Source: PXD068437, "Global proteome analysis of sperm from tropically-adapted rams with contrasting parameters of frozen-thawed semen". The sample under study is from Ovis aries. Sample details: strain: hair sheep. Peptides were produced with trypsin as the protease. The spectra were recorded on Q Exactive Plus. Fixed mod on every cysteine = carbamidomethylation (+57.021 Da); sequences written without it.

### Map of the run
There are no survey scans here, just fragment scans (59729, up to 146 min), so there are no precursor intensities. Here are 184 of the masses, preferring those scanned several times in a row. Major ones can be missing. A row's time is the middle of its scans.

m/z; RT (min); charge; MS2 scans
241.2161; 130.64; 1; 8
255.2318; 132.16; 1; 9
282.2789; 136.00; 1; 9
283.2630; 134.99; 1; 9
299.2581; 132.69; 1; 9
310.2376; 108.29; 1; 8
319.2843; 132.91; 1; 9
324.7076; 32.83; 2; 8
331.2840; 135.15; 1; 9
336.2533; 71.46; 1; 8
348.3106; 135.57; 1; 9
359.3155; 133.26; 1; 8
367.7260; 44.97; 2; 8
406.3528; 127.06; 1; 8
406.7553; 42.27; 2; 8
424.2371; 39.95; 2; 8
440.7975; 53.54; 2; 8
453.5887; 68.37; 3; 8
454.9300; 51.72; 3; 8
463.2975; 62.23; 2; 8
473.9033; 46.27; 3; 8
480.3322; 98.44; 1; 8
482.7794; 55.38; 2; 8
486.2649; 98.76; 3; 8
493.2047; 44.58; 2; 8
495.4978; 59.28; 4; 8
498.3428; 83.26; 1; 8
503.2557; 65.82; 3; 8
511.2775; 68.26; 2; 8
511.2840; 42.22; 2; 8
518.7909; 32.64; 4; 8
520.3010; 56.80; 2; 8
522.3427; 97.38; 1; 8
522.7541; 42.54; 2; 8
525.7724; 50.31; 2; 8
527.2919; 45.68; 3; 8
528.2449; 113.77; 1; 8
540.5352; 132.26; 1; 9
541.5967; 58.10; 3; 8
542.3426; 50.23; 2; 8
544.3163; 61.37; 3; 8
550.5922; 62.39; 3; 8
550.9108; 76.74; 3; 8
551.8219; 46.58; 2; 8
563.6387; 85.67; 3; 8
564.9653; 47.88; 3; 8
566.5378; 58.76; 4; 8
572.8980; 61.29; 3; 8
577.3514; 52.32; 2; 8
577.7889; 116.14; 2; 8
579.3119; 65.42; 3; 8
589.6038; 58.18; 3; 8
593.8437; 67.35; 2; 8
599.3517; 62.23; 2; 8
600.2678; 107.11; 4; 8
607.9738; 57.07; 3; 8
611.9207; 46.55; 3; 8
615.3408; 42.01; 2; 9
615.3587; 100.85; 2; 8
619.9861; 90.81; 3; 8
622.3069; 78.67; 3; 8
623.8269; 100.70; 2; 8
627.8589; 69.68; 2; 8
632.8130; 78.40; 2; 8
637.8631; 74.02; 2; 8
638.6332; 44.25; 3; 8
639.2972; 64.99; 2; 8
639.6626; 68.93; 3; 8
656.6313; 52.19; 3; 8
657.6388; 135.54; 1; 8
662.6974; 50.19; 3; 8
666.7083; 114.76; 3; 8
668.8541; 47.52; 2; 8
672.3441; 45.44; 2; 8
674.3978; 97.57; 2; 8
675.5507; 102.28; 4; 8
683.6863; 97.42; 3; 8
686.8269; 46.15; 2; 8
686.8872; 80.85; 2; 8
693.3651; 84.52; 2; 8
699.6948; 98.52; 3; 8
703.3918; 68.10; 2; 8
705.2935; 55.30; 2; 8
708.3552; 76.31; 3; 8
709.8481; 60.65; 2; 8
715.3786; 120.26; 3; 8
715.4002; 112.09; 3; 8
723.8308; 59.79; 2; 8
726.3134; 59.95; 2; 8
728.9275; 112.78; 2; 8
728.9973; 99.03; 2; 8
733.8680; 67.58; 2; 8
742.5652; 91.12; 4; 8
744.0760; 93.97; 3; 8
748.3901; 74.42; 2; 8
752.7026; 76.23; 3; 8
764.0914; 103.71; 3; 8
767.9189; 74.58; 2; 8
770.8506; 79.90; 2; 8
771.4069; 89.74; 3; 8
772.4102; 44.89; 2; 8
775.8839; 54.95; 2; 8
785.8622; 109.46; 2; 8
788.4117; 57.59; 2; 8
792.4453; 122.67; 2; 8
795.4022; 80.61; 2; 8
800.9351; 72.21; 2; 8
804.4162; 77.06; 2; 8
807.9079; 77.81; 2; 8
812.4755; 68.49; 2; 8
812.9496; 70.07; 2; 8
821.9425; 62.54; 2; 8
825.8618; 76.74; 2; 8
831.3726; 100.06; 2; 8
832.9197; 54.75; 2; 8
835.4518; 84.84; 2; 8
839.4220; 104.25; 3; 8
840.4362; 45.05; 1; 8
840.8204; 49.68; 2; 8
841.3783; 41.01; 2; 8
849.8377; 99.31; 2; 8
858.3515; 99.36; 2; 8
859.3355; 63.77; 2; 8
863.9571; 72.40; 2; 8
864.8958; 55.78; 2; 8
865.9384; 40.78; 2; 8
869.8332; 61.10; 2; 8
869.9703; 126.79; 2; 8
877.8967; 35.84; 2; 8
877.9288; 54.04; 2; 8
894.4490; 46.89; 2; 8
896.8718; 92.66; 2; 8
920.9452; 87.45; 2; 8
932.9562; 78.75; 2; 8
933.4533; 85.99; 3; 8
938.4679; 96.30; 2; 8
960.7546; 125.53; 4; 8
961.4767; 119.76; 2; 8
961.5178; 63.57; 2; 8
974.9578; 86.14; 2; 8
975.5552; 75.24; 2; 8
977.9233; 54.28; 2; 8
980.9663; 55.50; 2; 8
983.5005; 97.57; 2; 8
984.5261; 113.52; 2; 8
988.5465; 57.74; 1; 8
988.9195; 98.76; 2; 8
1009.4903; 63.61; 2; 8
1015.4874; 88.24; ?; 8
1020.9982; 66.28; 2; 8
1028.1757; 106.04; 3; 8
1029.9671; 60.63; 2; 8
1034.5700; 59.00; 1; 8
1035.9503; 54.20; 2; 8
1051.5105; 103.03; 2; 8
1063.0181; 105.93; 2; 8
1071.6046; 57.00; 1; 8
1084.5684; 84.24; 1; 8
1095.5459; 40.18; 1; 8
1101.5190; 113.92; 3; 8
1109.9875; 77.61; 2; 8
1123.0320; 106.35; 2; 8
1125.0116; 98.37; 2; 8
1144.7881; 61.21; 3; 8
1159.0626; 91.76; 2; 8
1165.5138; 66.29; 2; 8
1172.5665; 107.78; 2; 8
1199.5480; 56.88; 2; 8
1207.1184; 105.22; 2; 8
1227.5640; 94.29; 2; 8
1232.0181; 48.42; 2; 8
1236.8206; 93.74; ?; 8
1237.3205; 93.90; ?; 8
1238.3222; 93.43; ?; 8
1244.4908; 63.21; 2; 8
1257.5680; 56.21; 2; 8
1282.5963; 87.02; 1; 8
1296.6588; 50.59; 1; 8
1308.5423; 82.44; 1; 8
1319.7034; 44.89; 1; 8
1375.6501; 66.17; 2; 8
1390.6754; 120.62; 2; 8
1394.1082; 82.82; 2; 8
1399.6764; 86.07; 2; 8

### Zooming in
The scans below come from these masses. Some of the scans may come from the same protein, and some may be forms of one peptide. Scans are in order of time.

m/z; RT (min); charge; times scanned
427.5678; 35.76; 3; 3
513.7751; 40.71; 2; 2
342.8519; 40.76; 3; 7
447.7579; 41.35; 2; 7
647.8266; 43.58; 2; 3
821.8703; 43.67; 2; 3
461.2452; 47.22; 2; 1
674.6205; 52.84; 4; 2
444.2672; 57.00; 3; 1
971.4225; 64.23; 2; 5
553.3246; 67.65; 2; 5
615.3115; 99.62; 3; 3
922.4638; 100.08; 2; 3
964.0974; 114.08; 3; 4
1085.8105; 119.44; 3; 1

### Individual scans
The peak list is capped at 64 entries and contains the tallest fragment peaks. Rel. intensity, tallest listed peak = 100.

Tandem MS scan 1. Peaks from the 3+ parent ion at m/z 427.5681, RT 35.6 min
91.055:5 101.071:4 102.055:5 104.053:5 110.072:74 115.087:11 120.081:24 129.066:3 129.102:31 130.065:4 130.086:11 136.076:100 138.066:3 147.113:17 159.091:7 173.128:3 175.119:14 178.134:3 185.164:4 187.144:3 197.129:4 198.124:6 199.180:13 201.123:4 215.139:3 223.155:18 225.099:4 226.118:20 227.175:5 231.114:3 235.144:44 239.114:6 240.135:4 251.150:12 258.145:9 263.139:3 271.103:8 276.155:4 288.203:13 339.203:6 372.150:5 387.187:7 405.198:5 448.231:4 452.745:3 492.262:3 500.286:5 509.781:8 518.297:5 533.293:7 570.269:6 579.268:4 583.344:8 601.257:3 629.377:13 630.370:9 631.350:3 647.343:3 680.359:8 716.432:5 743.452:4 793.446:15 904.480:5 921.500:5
Top candidate: YVPQLFKEEK
P(correct): 99%
Assignments: 147.113 y1 +K; 276.155 y2 +E; 405.198 y3 +E; 533.293 y4 +K; 680.359 y5 +F; 793.446 y6 +L; 921.500 y7 +Q; 509.781 y8^2 +P; 263.139 b2 +YV; 129.102 y1-H2O; 130.086 y1-NH3; 258.145 y2-H2O; 387.187 y3-H2O; 904.480 y7-NH3; 452.745 y7-NH3^2; 235.144 a2; 197.129 VP internal; 198.124 PQ-CO internal; 226.118 PQ internal; 339.203 PQL internal; 518.297 LFKE internal; 101.071 Imm-Q; 102.055 Imm-E; 120.081 Imm-F; 136.076 Imm-Y

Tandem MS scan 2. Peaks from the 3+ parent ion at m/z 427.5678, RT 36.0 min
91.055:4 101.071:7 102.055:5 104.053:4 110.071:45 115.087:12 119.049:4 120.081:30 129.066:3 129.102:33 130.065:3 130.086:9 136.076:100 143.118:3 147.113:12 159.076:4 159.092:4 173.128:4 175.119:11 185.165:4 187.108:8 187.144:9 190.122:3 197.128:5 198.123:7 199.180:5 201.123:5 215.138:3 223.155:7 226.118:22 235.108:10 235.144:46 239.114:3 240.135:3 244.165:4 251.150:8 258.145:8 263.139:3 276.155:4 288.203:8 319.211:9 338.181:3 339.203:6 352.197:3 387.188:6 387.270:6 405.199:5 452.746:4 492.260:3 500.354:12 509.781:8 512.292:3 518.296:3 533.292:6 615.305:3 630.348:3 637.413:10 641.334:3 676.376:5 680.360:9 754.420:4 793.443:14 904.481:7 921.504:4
Same precursor as scan 1 and at about the same time. Shared peaks include scan 1's y1, y2, y3, y4, y5, y6, y7 and y8^2.
Top candidate: YVPQLFKEEK
P(correct): 99%
Assignments: 147.113 y1 +K; 276.155 y2 +E; 405.199 y3 +E; 533.292 y4 +K; 680.360 y5 +F; 793.443 y6 +L; 921.504 y7 +Q; 509.781 y8^2 +P; 263.139 b2 +YV; 129.102 y1-H2O; 130.086 y1-NH3; 258.145 y2-H2O; 387.188 y3-H2O; 904.481 y7-NH3; 452.746 y7-NH3^2; 235.144 a2; 197.128 VP internal; 198.123 PQ-CO internal; 226.118 PQ internal; 339.203 PQL internal; 518.296 LFKE internal; 101.071 Imm-Q; 102.055 Imm-E; 120.081 Imm-F; 136.076 Imm-Y

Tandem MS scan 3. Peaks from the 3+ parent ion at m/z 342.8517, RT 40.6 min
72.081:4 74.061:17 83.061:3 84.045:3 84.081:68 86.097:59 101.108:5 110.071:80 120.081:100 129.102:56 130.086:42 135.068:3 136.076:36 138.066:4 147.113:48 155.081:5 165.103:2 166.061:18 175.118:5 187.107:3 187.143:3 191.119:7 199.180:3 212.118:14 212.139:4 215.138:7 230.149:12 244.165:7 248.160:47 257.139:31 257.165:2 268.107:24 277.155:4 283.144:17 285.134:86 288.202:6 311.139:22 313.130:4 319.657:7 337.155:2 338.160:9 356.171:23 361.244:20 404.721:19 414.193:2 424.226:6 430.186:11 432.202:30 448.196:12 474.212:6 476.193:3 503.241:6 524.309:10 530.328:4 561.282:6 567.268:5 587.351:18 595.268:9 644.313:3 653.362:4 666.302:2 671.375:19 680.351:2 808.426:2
Top candidate: AFHFYLTK
P(correct): 99%
Assignments: 147.113 y1 +K; 74.061 y1^2; 248.160 y2 +T; 361.244 y3 +L; 524.309 y4 +Y; 671.375 y5 +F; 808.426 y6 +H; 404.721 y6^2; 356.171 b3 +AFH; 503.241 b4 +F; 666.302 b5 +Y; 129.102 y1-H2O; 130.086 y1-NH3; 230.149 y2-H2O; 653.362 y5-H2O; 338.160 b3-H2O; 191.119 a2; 187.143 LT-CO internal; 215.138 LT internal; 257.139 FH-CO internal; 277.155 YL internal; 283.144 FY-CO internal; 285.134 FH internal; 311.139 FY internal; 432.202 FHF internal; 448.196 HFY internal; 561.282 HFYL internal; 595.268 FHFY internal; 84.081 Imm-K-NH3; 86.097 Imm-L/I; 101.108 Imm-K; 110.071 Imm-H; 120.081 Imm-F; 136.076 Imm-Y

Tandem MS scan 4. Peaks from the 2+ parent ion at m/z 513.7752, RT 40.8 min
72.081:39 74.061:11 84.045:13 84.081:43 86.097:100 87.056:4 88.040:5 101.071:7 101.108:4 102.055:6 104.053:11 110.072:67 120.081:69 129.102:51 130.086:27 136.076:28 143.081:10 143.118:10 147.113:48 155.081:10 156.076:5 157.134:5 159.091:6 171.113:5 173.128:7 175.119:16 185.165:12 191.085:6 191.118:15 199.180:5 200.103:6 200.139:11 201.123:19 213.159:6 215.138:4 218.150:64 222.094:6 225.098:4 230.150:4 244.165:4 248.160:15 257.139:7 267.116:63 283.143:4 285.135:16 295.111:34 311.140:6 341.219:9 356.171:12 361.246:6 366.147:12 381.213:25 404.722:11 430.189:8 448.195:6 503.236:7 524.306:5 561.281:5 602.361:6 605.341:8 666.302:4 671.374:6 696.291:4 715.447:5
Same neutral mass as scan 3, at another charge and at about the same time. Recurring here: scan 3's b4, b5, y1, y2, y3, y4, y5 and y6^2.
Top candidate: AFHFYLTK
P(correct): 99%
Assignments: 147.113 y1 +K; 248.160 y2 +T; 361.246 y3 +L; 524.306 y4 +Y; 671.374 y5 +F; 404.722 y6^2 +H; 356.171 b3 +AFH; 503.236 b4 +F; 666.302 b5 +Y; 129.102 y1-H2O; 130.086 y1-NH3; 230.150 y2-H2O; 191.118 a2; 448.195 HFY internal; 561.281 HFYL internal; 74.061 Imm-T; 84.081 Imm-K-NH3; 86.097 Imm-L/I; 101.108 Imm-K; 110.072 Imm-H; 120.081 Imm-F; 136.076 Imm-Y

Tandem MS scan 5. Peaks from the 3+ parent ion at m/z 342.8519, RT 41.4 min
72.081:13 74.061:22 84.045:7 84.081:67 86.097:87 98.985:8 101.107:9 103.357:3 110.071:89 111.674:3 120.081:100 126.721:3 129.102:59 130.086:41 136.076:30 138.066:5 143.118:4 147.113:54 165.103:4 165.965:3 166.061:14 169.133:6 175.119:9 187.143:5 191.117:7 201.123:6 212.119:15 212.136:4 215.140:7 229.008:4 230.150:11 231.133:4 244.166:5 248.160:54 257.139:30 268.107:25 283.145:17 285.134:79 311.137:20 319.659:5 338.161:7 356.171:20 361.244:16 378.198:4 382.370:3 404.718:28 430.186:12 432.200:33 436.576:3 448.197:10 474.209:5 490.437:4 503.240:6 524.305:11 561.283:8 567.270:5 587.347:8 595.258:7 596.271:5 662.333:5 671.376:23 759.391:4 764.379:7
The same precursor as scan 3. The peaks in common include that scan's b4, y1, y1^2, y2, y3, y4, y5 and y6^2.
Top candidate: AFHFYLTK
P(correct): 99%
Assignments: 147.113 y1 +K; 74.061 y1^2; 248.160 y2 +T; 361.244 y3 +L; 524.305 y4 +Y; 671.376 y5 +F; 404.718 y6^2 +H; 356.171 b3 +AFH; 503.240 b4 +F; 129.102 y1-H2O; 130.086 y1-NH3; 230.150 y2-H2O; 231.133 y2-NH3; 338.161 b3-H2O; 191.117 a2; 187.143 LT-CO internal; 215.140 LT internal; 257.139 FH-CO internal; 283.145 FY-CO internal; 285.134 FH internal; 311.137 FY internal; 432.200 FHF internal; 448.197 HFY internal; 561.283 HFYL internal; 84.081 Imm-K-NH3; 86.097 Imm-L/I; 101.107 Imm-K; 110.071 Imm-H; 120.081 Imm-F; 136.076 Imm-Y

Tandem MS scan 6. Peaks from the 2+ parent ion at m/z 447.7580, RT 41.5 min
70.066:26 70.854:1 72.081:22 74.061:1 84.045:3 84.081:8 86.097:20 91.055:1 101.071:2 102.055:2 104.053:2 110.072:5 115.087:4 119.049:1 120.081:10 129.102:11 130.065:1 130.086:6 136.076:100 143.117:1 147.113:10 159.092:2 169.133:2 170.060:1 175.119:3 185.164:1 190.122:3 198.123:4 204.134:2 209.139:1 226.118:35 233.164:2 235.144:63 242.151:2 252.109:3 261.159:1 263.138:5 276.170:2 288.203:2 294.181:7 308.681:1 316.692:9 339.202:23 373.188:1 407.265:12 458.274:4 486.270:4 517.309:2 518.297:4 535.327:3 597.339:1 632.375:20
Against scan 2, this peptide measures about 386.18 Da lighter. Shared peaks include that scan's b2 and y1. Moved by the same mass, divided by the ion's charge: that scan's y5 to 294.181 (y2 here), y6 to 407.265 (y3 here), y7 to 535.327 (y4 here), y8^2 to 316.692 (y5^2 here).
Top candidate: YVPQLFK
P(correct): 98%
Assignments: 147.113 y1 +K; 294.181 y2 +F; 407.265 y3 +L; 535.327 y4 +Q; 632.375 y5 +P; 316.692 y5^2; 263.138 b2 +YV; 129.102 y1-H2O; 130.086 y1-NH3; 276.170 y2-H2O; 517.309 y4-H2O; 518.297 y4-NH3; 235.144 a2; 198.123 PQ-CO internal; 226.118 PQ internal; 233.164 LF-CO internal; 242.151 QL internal; 261.159 LF internal; 339.202 PQL internal; 486.270 PQLF internal; 70.066 Imm-P; 72.081 Imm-V; 84.045 Imm-Q-NH3; 84.081 Imm-K-NH3; 86.097 Imm-L/I; 101.071 Imm-Q; 120.081 Imm-F; 136.076 Imm-Y

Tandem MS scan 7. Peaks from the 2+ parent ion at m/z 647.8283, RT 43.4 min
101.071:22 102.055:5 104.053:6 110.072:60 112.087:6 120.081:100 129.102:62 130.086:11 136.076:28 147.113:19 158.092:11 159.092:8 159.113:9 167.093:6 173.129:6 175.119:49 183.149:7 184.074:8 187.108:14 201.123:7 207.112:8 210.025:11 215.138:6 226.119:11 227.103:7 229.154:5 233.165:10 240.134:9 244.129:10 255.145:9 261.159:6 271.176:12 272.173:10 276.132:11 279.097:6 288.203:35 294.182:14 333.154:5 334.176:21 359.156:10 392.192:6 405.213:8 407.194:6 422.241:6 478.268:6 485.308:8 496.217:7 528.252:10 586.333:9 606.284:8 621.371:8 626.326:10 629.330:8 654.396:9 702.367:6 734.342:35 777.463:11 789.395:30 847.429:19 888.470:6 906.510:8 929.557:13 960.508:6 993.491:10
Top candidate: KDYVYGFQFK
P(correct): 99%
Assignments: 147.113 y1 +K; 294.182 y2 +F; 422.241 y3 +Q; 626.326 y5 +GF; 789.395 y6 +Y; 888.470 y7 +V; 244.129 b2 +KD; 407.194 b3 +Y; 129.102 y1-H2O; 130.086 y1-NH3; 405.213 y3-NH3; 226.119 b2-H2O; 227.103 b2-NH3; 333.154 GFQ internal; 496.217 YGFQ internal; 101.071 Imm-Q; 120.081 Imm-F; 136.076 Imm-Y

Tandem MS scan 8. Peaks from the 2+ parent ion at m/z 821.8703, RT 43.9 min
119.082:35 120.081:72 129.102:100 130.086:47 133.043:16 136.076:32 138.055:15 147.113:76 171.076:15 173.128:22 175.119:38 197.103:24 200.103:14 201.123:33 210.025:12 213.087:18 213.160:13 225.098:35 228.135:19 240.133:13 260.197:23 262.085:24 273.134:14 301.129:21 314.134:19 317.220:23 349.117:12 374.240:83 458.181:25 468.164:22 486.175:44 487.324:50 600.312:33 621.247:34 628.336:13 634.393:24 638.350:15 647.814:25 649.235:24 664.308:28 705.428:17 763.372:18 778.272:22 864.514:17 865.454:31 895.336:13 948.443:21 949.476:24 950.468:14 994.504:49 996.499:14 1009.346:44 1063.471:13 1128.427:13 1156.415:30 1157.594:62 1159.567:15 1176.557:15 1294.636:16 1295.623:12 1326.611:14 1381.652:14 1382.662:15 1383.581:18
Top candidate: TCSHYECAFLGGLK
P(correct): 99%
Assignments: 147.113 y1 +K; 260.197 y2 +L; 317.220 y3 +G; 374.240 y4 +G; 487.324 y5 +L; 634.393 y6 +F; 705.428 y7 +A; 865.454 y8 +C; 994.504 y9 +E; 1294.636 y11 +HY; 647.814 y11^2; 1381.652 y12 +S; 262.085 b2 +TC; 349.117 b3 +S; 486.175 b4 +H; 649.235 b5 +Y; 778.272 b6 +E; 1009.346 b8 +CA; 1156.415 b9 +F; 129.102 y1-H2O; 130.086 y1-NH3; 468.164 b4-H2O; 458.181 a4; 621.247 a5; 1128.427 a9; 197.103 SH-CO internal; 225.098 SH internal; 228.135 LGG internal; 273.134 HY-CO internal; 301.129 HY internal; 120.081 Imm-F; 133.043 Imm-C(cam); 136.076 Imm-Y; 1382.662 y12 M+1

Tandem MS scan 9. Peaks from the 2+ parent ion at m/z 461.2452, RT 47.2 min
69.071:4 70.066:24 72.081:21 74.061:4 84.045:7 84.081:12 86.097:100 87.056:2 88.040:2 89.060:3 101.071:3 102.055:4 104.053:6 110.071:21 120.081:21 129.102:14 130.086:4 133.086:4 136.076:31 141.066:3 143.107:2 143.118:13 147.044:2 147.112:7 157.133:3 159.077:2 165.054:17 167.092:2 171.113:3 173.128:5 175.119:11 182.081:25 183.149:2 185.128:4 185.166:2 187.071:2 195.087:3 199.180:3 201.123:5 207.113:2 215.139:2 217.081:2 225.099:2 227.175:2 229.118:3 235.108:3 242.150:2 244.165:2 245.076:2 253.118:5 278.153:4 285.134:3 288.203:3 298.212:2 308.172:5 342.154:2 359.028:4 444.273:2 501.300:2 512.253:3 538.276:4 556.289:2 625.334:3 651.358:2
Top candidate: LGHFTLAY
P(correct): 65%
Assignments: 182.081 y1 +Y; 253.118 y2 +A; 171.113 b2 +LG; 308.172 b3 +H; 556.289 b5 +FT; 235.108 y2-H2O; 538.276 b5-H2O; 651.358 b6-H2O; 143.118 a2; 157.133 LA-CO internal; 167.092 GH-CO internal; 185.128 LA internal; 195.087 GH internal; 215.139 TL internal; 285.134 HF internal; 342.154 GHF internal; 74.061 Imm-T; 86.097 Imm-L/I; 110.071 Imm-H; 120.081 Imm-F; 136.076 Imm-Y

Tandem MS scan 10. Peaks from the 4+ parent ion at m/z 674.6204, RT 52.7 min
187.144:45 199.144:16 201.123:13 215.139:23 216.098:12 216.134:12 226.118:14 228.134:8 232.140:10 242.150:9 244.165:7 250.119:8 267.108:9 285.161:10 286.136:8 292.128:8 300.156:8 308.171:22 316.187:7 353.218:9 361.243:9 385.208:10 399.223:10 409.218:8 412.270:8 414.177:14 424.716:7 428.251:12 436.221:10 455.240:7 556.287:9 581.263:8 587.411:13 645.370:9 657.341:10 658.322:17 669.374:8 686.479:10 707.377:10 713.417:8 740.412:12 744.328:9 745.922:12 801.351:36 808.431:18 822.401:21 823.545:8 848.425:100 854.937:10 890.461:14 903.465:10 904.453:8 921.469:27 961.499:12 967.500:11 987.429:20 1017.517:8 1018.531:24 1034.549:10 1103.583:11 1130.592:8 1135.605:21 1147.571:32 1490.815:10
Top candidate: LGHFTLAYSSKPQAADGQHVLLTIK
P(correct): 90%
Assignments: 361.243 y3 +TIK; 587.411 y5 +LL; 686.479 y6 +V; 823.545 y7 +H; 412.270 y7^2; 1490.815 y14; 745.922 y14^2; 308.171 b3 +LGH; 455.240 b4 +F; 556.287 b5 +T; 669.374 b6 +L; 740.412 b7 +A; 903.465 b8 +Y

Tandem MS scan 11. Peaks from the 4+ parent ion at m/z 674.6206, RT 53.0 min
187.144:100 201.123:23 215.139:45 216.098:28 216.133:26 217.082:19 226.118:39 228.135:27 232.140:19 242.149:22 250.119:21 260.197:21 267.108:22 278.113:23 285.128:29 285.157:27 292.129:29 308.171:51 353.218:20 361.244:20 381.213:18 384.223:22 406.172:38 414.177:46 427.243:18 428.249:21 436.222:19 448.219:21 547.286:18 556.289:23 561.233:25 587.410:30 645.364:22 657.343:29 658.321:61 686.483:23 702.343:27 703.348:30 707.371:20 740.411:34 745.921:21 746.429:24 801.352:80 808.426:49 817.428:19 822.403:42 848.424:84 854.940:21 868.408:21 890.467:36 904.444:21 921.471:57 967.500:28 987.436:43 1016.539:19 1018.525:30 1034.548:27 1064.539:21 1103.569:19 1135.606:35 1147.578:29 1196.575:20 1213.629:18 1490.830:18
The same precursor as scan 10 and at about the same time. The peaks in common include scan 10's b3, b5, b7, y3, y5, y6, y14 and y14^2.
Top candidate: LGHFTLAYSSKPQAADGQHVLLTIK
P(correct): 90%
Assignments: 260.197 y2 +IK; 361.244 y3 +T; 587.410 y5 +LL; 686.483 y6 +V; 1490.830 y14; 745.921 y14^2; 308.171 b3 +LGH; 556.289 b5 +FT; 740.411 b7 +LA; 707.371 b13-NH3^2

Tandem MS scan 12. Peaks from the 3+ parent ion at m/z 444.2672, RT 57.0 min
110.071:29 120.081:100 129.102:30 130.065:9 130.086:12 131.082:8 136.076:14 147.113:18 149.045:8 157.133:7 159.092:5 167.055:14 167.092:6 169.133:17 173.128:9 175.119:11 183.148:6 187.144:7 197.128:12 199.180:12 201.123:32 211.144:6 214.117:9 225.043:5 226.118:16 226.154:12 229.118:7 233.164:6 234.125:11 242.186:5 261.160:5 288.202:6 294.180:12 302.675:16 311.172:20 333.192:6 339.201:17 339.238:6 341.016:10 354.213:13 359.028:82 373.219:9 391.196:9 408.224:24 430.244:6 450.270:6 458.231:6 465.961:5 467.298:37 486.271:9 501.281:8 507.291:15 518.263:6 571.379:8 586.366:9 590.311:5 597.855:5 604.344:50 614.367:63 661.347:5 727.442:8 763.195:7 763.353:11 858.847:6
Top candidate: KPQLFLPVNFK
P(correct): 99%
Assignments: 147.113 y1 +K; 294.180 y2 +F; 408.224 y3 +N; 507.291 y4 +V; 604.344 y5 +P; 302.675 y5^2; 226.154 b2 +KP; 354.213 b3 +Q; 467.298 b4 +L; 614.367 b5 +F; 727.442 b6 +L; 129.102 y1-H2O; 130.086 y1-NH3; 391.196 y3-NH3; 450.270 b4-NH3; 586.366 a5; 169.133 PV-CO internal; 183.148 LP-CO internal; 197.128 PV internal; 211.144 LP internal; 214.117 VN internal; 226.118 PQ internal; 233.164 LF-CO internal; 261.160 LF internal; 311.172 PVN internal; 339.201 PQL internal; 486.271 PQLF internal; 120.081 Imm-F

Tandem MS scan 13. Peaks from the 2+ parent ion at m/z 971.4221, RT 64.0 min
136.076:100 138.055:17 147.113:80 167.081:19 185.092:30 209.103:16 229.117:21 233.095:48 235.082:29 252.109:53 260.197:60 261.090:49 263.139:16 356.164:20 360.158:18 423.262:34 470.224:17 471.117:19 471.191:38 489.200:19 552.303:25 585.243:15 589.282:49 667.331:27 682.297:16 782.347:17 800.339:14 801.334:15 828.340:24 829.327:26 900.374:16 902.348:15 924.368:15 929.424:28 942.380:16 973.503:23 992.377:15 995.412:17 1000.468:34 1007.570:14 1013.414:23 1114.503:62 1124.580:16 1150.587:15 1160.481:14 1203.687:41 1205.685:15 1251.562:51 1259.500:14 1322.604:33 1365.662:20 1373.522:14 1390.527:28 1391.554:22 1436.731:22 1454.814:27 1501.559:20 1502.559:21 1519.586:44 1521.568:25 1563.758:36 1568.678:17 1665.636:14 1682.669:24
Top candidate: EMLDMAHNAFDDEYLK
P(correct): 99%
Assignments: 147.113 y1 +K; 260.197 y2 +L; 423.262 y3 +Y; 552.303 y4 +E; 667.331 y5 +D; 782.347 y6 +D; 929.424 y7 +F; 1000.468 y8 +A; 1114.503 y9 +N; 1251.562 y10 +H; 1322.604 y11 +A; 1568.678 y13 +DM; 261.090 b2 +EM; 489.200 b4 +LD; 828.340 b7 +MAH; 942.380 b8 +N; 1013.414 b9 +A; 1160.481 b10 +F; 1390.527 b12 +DD; 1519.586 b13 +E; 1682.669 b14 +Y; 356.164 b3-H2O; 471.191 b4-H2O; 924.368 b8-H2O; 995.412 b9-H2O; 1373.522 b12-NH3; 1501.559 b13-H2O; 1502.559 b13-NH3; 1665.636 b14-NH3; 233.095 a2; 800.339 a7; 209.103 AH internal; 229.117 LD internal; 252.109 HN internal; 360.158 MLD internal; 136.076 Imm-Y

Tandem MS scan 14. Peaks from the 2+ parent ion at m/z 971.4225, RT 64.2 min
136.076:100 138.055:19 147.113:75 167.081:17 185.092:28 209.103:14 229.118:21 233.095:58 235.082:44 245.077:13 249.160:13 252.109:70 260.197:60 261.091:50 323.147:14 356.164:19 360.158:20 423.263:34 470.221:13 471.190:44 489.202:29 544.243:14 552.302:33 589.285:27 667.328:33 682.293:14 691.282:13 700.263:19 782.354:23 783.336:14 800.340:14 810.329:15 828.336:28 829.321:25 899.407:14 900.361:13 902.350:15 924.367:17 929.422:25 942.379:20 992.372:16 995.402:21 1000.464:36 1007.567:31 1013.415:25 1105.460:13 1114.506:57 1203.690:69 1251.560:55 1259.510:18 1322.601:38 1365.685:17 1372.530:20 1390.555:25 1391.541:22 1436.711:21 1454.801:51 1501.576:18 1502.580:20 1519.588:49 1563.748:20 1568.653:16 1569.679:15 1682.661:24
The same precursor as scan 13 and at about the same time. Recurring here: that scan's y5, y6, y7, y8, y9, y10, y11 and y13.
Top candidate: EMLDMAHNAFDDEYLK
P(correct): 99%
Assignments: 147.113 y1 +K; 260.197 y2 +L; 423.263 y3 +Y; 552.302 y4 +E; 667.328 y5 +D; 782.354 y6 +D; 929.422 y7 +F; 1000.464 y8 +A; 1114.506 y9 +N; 1251.560 y10 +H; 1322.601 y11 +A; 1568.653 y13 +DM; 261.091 b2 +EM; 489.202 b4 +LD; 691.282 b6 +MA; 828.336 b7 +H; 942.379 b8 +N; 1013.415 b9 +A; 1390.555 b12 +FDD; 1519.588 b13 +E; 1682.661 b14 +Y; 356.164 b3-H2O; 471.190 b4-H2O; 810.329 b7-H2O; 924.367 b8-H2O; 995.402 b9-H2O; 1372.530 b12-H2O; 1501.576 b13-H2O; 233.095 a2; 800.340 a7; 209.103 AH internal; 229.118 LD internal; 245.077 DE internal; 252.109 HN internal; 323.147 AHN internal; 360.158 MLD internal; 136.076 Imm-Y; 1502.580 b13-H2O M+1

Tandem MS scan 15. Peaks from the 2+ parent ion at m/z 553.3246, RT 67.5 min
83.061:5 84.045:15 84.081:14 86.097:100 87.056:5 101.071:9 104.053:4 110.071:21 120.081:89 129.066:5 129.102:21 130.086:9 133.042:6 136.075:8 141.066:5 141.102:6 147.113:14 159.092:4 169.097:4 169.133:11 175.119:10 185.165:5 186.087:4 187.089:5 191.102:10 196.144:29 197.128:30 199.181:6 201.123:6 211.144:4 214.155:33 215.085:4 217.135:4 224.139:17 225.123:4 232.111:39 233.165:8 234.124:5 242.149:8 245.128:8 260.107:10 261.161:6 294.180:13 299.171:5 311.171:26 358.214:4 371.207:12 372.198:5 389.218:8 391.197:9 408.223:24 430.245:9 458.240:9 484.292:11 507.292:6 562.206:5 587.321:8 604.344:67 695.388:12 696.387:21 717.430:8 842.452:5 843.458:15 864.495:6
Relative to scan 12, the neutral mass is about 225.15 Da lighter. Shared peaks include scan 12's y1, y2, y3, y4 and y5. Shifted by that mass: that scan's b4 to 242.149 (b2 here), b5 to 389.218 (b3 here).
Top candidate: QLFLPVNFK
P(correct): 99%
Assignments: 147.113 y1 +K; 294.180 y2 +F; 408.223 y3 +N; 507.292 y4 +V; 604.344 y5 +P; 717.430 y6 +L; 864.495 y7 +F; 242.149 b2 +QL; 389.218 b3 +F; 129.102 y1-H2O; 130.086 y1-NH3; 391.197 y3-NH3; 587.321 y5-NH3; 224.139 b2-H2O; 225.123 b2-NH3; 371.207 b3-H2O; 484.292 b4-H2O; 101.071 a1; 214.155 a2; 169.133 PV-CO internal; 197.128 PV internal; 211.144 LP internal; 233.165 LF-CO internal; 261.161 LF internal; 311.171 PVN internal; 358.214 FLP internal; 458.240 PVNF internal; 84.045 Imm-Q-NH3; 84.081 Imm-K-NH3; 86.097 Imm-L/I; 87.056 Imm-N; 120.081 Imm-F

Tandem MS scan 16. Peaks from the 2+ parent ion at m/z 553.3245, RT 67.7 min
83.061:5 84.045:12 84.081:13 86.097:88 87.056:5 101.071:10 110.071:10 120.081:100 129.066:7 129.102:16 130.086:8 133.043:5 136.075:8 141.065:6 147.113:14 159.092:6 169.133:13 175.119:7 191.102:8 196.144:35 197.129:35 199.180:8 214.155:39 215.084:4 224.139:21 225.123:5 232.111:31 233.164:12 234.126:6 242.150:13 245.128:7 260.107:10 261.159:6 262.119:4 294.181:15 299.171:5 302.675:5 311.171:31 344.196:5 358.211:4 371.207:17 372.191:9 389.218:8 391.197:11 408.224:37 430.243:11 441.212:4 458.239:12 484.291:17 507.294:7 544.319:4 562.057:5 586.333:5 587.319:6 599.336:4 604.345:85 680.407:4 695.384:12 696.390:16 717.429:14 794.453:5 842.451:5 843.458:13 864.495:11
Same precursor as scan 15 and at about the same time. The peaks in common include that scan's b3, y1, y2, y3, y4, y5, y6 and y7.
Top candidate: QLFLPVNFK
P(correct): 99%
Assignments: 147.113 y1 +K; 294.181 y2 +F; 408.224 y3 +N; 507.294 y4 +V; 604.345 y5 +P; 302.675 y5^2; 717.429 y6 +L; 864.495 y7 +F; 242.150 b2 +QL; 389.218 b3 +F; 129.102 y1-H2O; 130.086 y1-NH3; 391.197 y3-NH3; 587.319 y5-NH3; 224.139 b2-H2O; 225.123 b2-NH3; 371.207 b3-H2O; 372.191 b3-NH3; 484.291 b4-H2O; 680.407 b6-H2O; 794.453 b7-H2O; 101.071 a1; 214.155 a2; 544.319 p-H2O^2; 169.133 PV-CO internal; 197.129 PV internal; 233.164 LF-CO internal; 234.126 NF-CO internal; 261.159 LF internal; 262.119 NF internal; 311.171 PVN internal; 358.211 FLP internal; 458.239 PVNF internal; 84.045 Imm-Q-NH3; 84.081 Imm-K-NH3; 86.097 Imm-L/I; 87.056 Imm-N; 120.081 Imm-F

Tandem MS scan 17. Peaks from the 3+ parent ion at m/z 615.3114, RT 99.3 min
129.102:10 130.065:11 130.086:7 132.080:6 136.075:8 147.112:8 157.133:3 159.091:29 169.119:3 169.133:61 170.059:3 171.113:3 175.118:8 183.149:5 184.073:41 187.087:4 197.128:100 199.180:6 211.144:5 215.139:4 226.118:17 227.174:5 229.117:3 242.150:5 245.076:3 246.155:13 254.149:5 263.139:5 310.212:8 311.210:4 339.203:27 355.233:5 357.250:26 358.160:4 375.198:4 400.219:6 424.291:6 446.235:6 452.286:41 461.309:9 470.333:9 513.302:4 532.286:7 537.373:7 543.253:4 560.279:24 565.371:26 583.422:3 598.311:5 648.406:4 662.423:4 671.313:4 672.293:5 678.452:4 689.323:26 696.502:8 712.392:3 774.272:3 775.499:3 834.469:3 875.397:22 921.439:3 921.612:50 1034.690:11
Top candidate: ASLQLLEDVWENAEAR
P(correct): 99%
Assignments: 175.118 y1 +R; 246.155 y2 +A; 375.198 y3 +E; 446.235 y4 +A; 560.279 y5 +N; 689.323 y6 +E; 875.397 y7 +W; 400.219 b4; 513.302 b5 +L; 543.253 y5-NH3; 671.313 y6-H2O; 672.293 y6-NH3; 254.149 b3-H2O; 355.233 LQL internal; 358.160 LED internal; 159.091 Imm-W

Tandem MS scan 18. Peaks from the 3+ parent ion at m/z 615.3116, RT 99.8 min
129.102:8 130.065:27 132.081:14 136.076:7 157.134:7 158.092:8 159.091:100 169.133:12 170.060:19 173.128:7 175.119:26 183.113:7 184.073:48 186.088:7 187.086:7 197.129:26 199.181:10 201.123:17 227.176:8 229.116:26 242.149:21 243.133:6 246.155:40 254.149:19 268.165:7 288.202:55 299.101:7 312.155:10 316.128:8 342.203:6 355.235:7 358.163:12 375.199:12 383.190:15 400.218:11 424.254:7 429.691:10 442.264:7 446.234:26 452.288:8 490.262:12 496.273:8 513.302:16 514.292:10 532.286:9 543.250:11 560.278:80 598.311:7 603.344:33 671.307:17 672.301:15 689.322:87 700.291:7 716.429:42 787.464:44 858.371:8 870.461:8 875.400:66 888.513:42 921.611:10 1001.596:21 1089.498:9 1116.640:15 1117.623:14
Same precursor as scan 17 and at about the same time. Shared peaks include scan 17's b5, y1, y2, y3, y4, y5, y6 and y7.
Top candidate: ASLQLLEDVWENAEAR
P(correct): 99%
Assignments: 175.119 y1 +R; 246.155 y2 +A; 375.199 y3 +E; 446.234 y4 +A; 560.278 y5 +N; 689.322 y6 +E; 875.400 y7 +W; 1089.498 y9 +DV; 400.218 b4; 513.302 b5 +L; 870.461 b8 +LED; 158.092 y1-NH3; 543.250 y5-NH3; 671.307 y6-H2O; 672.301 y6-NH3; 858.371 y7-NH3; 429.691 y7-NH3^2; 254.149 b3-H2O; 383.190 b4-NH3; 496.273 b5-NH3; 173.128 SL-CO internal; 183.113 SL-H2O internal; 186.088 NA internal; 199.181 LL-CO internal; 201.123 SL internal; 227.176 LL internal; 242.149 LQ internal; 243.133 LE internal; 316.128 WE internal; 355.235 LQL internal; 358.163 LED internal; 442.264 SLQL internal; 159.091 Imm-W

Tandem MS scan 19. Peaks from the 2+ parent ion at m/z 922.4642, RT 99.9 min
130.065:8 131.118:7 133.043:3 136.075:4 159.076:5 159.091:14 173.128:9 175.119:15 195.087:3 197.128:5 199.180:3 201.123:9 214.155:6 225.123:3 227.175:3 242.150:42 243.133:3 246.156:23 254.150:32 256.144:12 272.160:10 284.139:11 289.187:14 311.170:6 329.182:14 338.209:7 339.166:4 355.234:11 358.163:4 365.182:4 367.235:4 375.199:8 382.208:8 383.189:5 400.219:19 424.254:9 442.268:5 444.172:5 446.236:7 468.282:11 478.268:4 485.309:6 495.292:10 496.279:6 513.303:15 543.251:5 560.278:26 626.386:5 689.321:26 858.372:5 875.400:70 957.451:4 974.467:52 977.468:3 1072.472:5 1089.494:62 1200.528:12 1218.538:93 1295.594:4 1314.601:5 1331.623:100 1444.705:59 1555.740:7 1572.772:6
The same neutral mass as scan 18, at another charge and at about the same time. Recurring here: that scan's y1, y2, y3, y4, y5, y6, y7 and y9.
Top candidate: ASLQLLEDVWENAEAR
P(correct): 99%
Assignments: 175.119 y1 +R; 246.156 y2 +A; 375.199 y3 +E; 446.236 y4 +A; 560.278 y5 +N; 689.321 y6 +E; 875.400 y7 +W; 974.467 y8 +V; 1089.494 y9 +D; 1218.538 y10 +E; 1331.623 y11 +L; 1444.705 y12 +L; 1572.772 y13 +Q; 159.076 b2 +AS; 272.160 b3 +L; 400.219 b4 +Q; 513.303 b5 +L; 626.386 b6 +L; 543.251 y5-NH3; 858.372 y7-NH3; 1072.472 y9-NH3; 1200.528 y10-H2O; 1314.601 y11-NH3; 1555.740 y13-NH3; 254.150 b3-H2O; 382.208 b4-H2O; 383.189 b4-NH3; 495.292 b5-H2O; 496.279 b5-NH3; 485.309 a5; 173.128 SL-CO internal; 199.180 LL-CO internal; 201.123 SL internal; 214.155 LQ-CO internal; 225.123 LE-H2O internal; 227.175 LL internal; 242.150 LQ internal; 243.133 LE internal; 311.170 SLQ-H2O internal; 329.182 SLQ internal; 355.234 LQL internal; 358.163 LED internal; 442.268 SLQL internal; 444.172 ENAE internal; 159.091 Imm-W

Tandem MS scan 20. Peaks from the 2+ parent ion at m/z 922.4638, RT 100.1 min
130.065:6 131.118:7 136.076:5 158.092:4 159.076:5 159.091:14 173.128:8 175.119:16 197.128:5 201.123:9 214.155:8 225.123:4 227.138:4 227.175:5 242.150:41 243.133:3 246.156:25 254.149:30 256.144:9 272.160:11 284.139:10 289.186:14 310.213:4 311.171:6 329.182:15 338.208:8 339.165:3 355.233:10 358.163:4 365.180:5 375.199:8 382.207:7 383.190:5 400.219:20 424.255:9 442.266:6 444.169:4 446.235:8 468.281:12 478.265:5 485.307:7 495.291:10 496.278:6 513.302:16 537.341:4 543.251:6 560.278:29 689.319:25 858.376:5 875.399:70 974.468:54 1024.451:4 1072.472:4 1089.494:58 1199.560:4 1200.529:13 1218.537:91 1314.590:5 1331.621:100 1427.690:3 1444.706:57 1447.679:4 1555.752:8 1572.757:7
Same neutral mass as scan 18, in a different charge state and at about the same time. Recurring here: that scan's y1, y2, y3, y4, y5, y6, y7 and y9.
Top candidate: ASLQLLEDVWENAEAR
P(correct): 99%
Assignments: 175.119 y1 +R; 246.156 y2 +A; 375.199 y3 +E; 446.235 y4 +A; 560.278 y5 +N; 689.319 y6 +E; 875.399 y7 +W; 974.468 y8 +V; 1089.494 y9 +D; 1218.537 y10 +E; 1331.621 y11 +L; 1444.706 y12 +L; 1572.757 y13 +Q; 159.076 b2 +AS; 272.160 b3 +L; 400.219 b4 +Q; 513.302 b5 +L; 158.092 y1-NH3; 543.251 y5-NH3; 858.376 y7-NH3; 1072.472 y9-NH3; 1200.529 y10-H2O; 1314.590 y11-NH3; 1427.690 y12-NH3; 254.149 b3-H2O; 382.207 b4-H2O; 383.190 b4-NH3; 495.291 b5-H2O; 496.278 b5-NH3; 485.307 a5; 173.128 SL-CO internal; 201.123 SL internal; 214.155 LQ-CO internal; 225.123 LE-H2O internal; 227.175 LL internal; 242.150 LQ internal; 243.133 LE internal; 311.171 SLQ-H2O internal; 329.182 SLQ internal; 355.233 LQL internal; 358.163 LED internal; 442.266 SLQL internal; 444.169 ENAE internal; 159.091 Imm-W

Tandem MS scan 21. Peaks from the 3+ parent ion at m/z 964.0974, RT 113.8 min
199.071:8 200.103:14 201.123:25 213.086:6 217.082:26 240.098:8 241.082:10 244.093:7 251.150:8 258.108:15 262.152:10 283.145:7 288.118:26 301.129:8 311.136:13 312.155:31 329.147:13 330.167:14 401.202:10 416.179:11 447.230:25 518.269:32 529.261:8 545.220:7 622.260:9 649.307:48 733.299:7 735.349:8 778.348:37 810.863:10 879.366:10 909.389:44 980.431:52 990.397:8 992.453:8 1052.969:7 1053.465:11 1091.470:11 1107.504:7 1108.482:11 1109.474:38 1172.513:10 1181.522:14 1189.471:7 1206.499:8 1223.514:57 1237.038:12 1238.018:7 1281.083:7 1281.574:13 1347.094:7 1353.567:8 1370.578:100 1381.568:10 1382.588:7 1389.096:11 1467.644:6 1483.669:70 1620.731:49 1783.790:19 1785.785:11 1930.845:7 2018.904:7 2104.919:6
Top candidate: ISEAQEQSSFYHLFNEAMEMAGQSR
P(correct): 99%
Assignments: 262.152 y2 +SR; 447.230 y4 +GQ; 518.269 y5 +A; 649.307 y6 +M; 778.348 y7 +E; 909.389 y8 +M; 980.431 y9 +A; 1109.474 y10 +E; 1223.514 y11 +N; 1370.578 y12 +F; 1483.669 y13 +L; 1620.731 y14 +H; 810.863 y14^2; 1783.790 y15 +Y; 1930.845 y16 +F; 2104.919 y18 +SS; 1052.969 y18^2; 1181.522 y20^2 +EQ; 1389.096 y24^2; 201.123 b2 +IS; 330.167 b3 +E; 401.202 b4 +A; 529.261 b5 +Q; 1107.504 b10; 1091.470 y10-H2O; 1206.499 y11-NH3; 1353.567 y12-NH3; 1108.482 y19-NH3^2; 1172.513 y20-H2O^2; 1237.038 y21-NH3^2; 312.155 b3-H2O; 199.071 SE-H2O internal; 200.103 AQ internal; 217.082 SE internal; 240.098 QE-H2O internal; 244.093 NE internal; 251.150 HL internal; 258.108 QE internal; 288.118 SEA internal; 301.129 YH internal; 311.136 EAQ-H2O internal; 329.147 EAQ internal; 416.179 SEAQ internal; 1053.465 y18^2 M+1

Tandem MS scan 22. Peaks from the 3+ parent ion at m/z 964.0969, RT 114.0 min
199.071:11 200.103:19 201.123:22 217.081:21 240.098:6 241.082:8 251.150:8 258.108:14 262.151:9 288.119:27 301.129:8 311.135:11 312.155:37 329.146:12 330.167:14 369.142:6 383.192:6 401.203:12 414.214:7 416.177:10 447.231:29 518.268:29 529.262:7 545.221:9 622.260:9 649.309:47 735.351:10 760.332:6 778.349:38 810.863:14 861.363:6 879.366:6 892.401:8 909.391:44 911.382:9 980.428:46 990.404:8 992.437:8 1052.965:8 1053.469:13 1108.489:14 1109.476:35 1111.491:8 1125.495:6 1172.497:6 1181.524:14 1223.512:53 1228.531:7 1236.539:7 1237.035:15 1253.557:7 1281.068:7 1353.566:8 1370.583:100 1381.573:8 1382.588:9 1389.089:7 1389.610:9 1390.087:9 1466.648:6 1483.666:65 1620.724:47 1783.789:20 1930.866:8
Same precursor as scan 21 and at about the same time. Shared peaks include scan 21's y13, y14, y14^2, y15, y16, y18^2, y20^2 and y24^2.
Top candidate: ISEAQEQSSFYHLFNEAMEMAGQSR
P(correct): 99%
Assignments: 262.151 y2 +SR; 447.231 y4 +GQ; 518.268 y5 +A; 649.309 y6 +M; 778.349 y7 +E; 909.391 y8 +M; 980.428 y9 +A; 1109.476 y10 +E; 1223.512 y11 +N; 1370.583 y12 +F; 1483.666 y13 +L; 1620.724 y14 +H; 810.863 y14^2; 1783.789 y15 +Y; 892.401 y15^2; 1930.866 y16 +F; 1052.965 y18^2 +SS; 1181.524 y20^2 +EQ; 1281.068 y22^2 +AQ; 1389.089 y24^2 +SE; 201.123 b2 +IS; 330.167 b3 +E; 401.203 b4 +A; 529.262 b5 +Q; 1353.566 y12-NH3; 1466.648 y13-NH3; 1108.489 y19-NH3^2; 1236.539 y21-H2O^2; 1237.035 y21-NH3^2; 312.155 b3-H2O; 383.192 b4-H2O; 1389.610 b12-H2O; 199.071 SE-H2O internal; 200.103 AQ internal; 217.081 SE internal; 240.098 QE-H2O internal; 251.150 HL internal; 258.108 QE internal; 288.119 SEA internal; 301.129 YH internal; 311.135 EAQ-H2O internal; 329.146 EAQ internal; 414.214 YHL internal; 416.177 SEAQ internal; 1053.469 y18^2 M+1

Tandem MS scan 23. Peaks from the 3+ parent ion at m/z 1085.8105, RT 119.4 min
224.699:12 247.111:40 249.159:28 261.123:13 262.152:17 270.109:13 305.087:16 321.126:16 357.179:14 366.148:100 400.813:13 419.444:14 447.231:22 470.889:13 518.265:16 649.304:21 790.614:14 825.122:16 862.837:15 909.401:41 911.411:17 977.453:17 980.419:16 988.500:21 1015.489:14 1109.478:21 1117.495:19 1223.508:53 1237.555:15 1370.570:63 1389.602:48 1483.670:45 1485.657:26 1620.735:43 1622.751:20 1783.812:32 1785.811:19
Relative to scan 21, the neutral mass is about 365.14 Da heavier. Shared peaks include that scan's y8, y9, y10, y11, y12, y13, y14 and y15.
Top candidate: MAYISEAQEQSSFYHLFNEAMEMAGQSR
P(correct): 90%
Assignments: 262.152 y2 +SR; 447.231 y4 +GQ; 518.265 y5 +A; 649.304 y6 +M; 909.401 y8 +ME; 980.419 y9 +A; 1109.478 y10 +E; 1223.508 y11 +N; 1370.570 y12 +F; 1483.670 y13 +L; 1620.735 y14 +H; 1783.812 y15 +Y; 366.148 b3 +MAY

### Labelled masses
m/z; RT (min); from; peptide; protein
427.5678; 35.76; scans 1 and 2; YVPQLFKEEK; ART3
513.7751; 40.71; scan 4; AFHFYLTK; ART3
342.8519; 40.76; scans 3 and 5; AFHFYLTK; ART3
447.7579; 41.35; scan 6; YVPQLFK; ART3
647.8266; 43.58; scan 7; KDYVYGFQFK; ART3
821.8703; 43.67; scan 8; TCSHYECAFLGGLK; ART3
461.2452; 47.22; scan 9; LGHFTLAY (uncertain); ART3, if the peptide is right
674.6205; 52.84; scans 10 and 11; LGHFTLAYSSKPQAADGQHVLLTIK; ART3
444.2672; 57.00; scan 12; KPQLFLPVNFK; ART3
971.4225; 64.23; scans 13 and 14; EMLDMAHNAFDDEYLK; ART3
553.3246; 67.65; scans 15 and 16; QLFLPVNFK; ART3
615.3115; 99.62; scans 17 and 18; ASLQLLEDVWENAEAR; ART3
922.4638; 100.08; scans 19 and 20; ASLQLLEDVWENAEAR; ART3
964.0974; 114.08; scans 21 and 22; ISEAQEQSSFYHLFNEAMEMAGQSR; ART3
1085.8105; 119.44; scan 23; MAYISEAQEQSSFYHLFNEAMEMAGQSR; ART3

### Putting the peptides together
- Scans 1, 2, 3, 4, 5, 6, 7, 8, 10, 11, 12, 13, 14, 15, 16, 17, 18, 19, 20, 21, 22 and 23: 12 peptides of ADP-ribosyltransferase 3 (inactive) (ART3, A0AC11DXY8). These scans cover residues 27-42, 51-76, 81-91, 99-144, 180-204 and 250-263 of its 387 residues. Scan 9 may belong here too.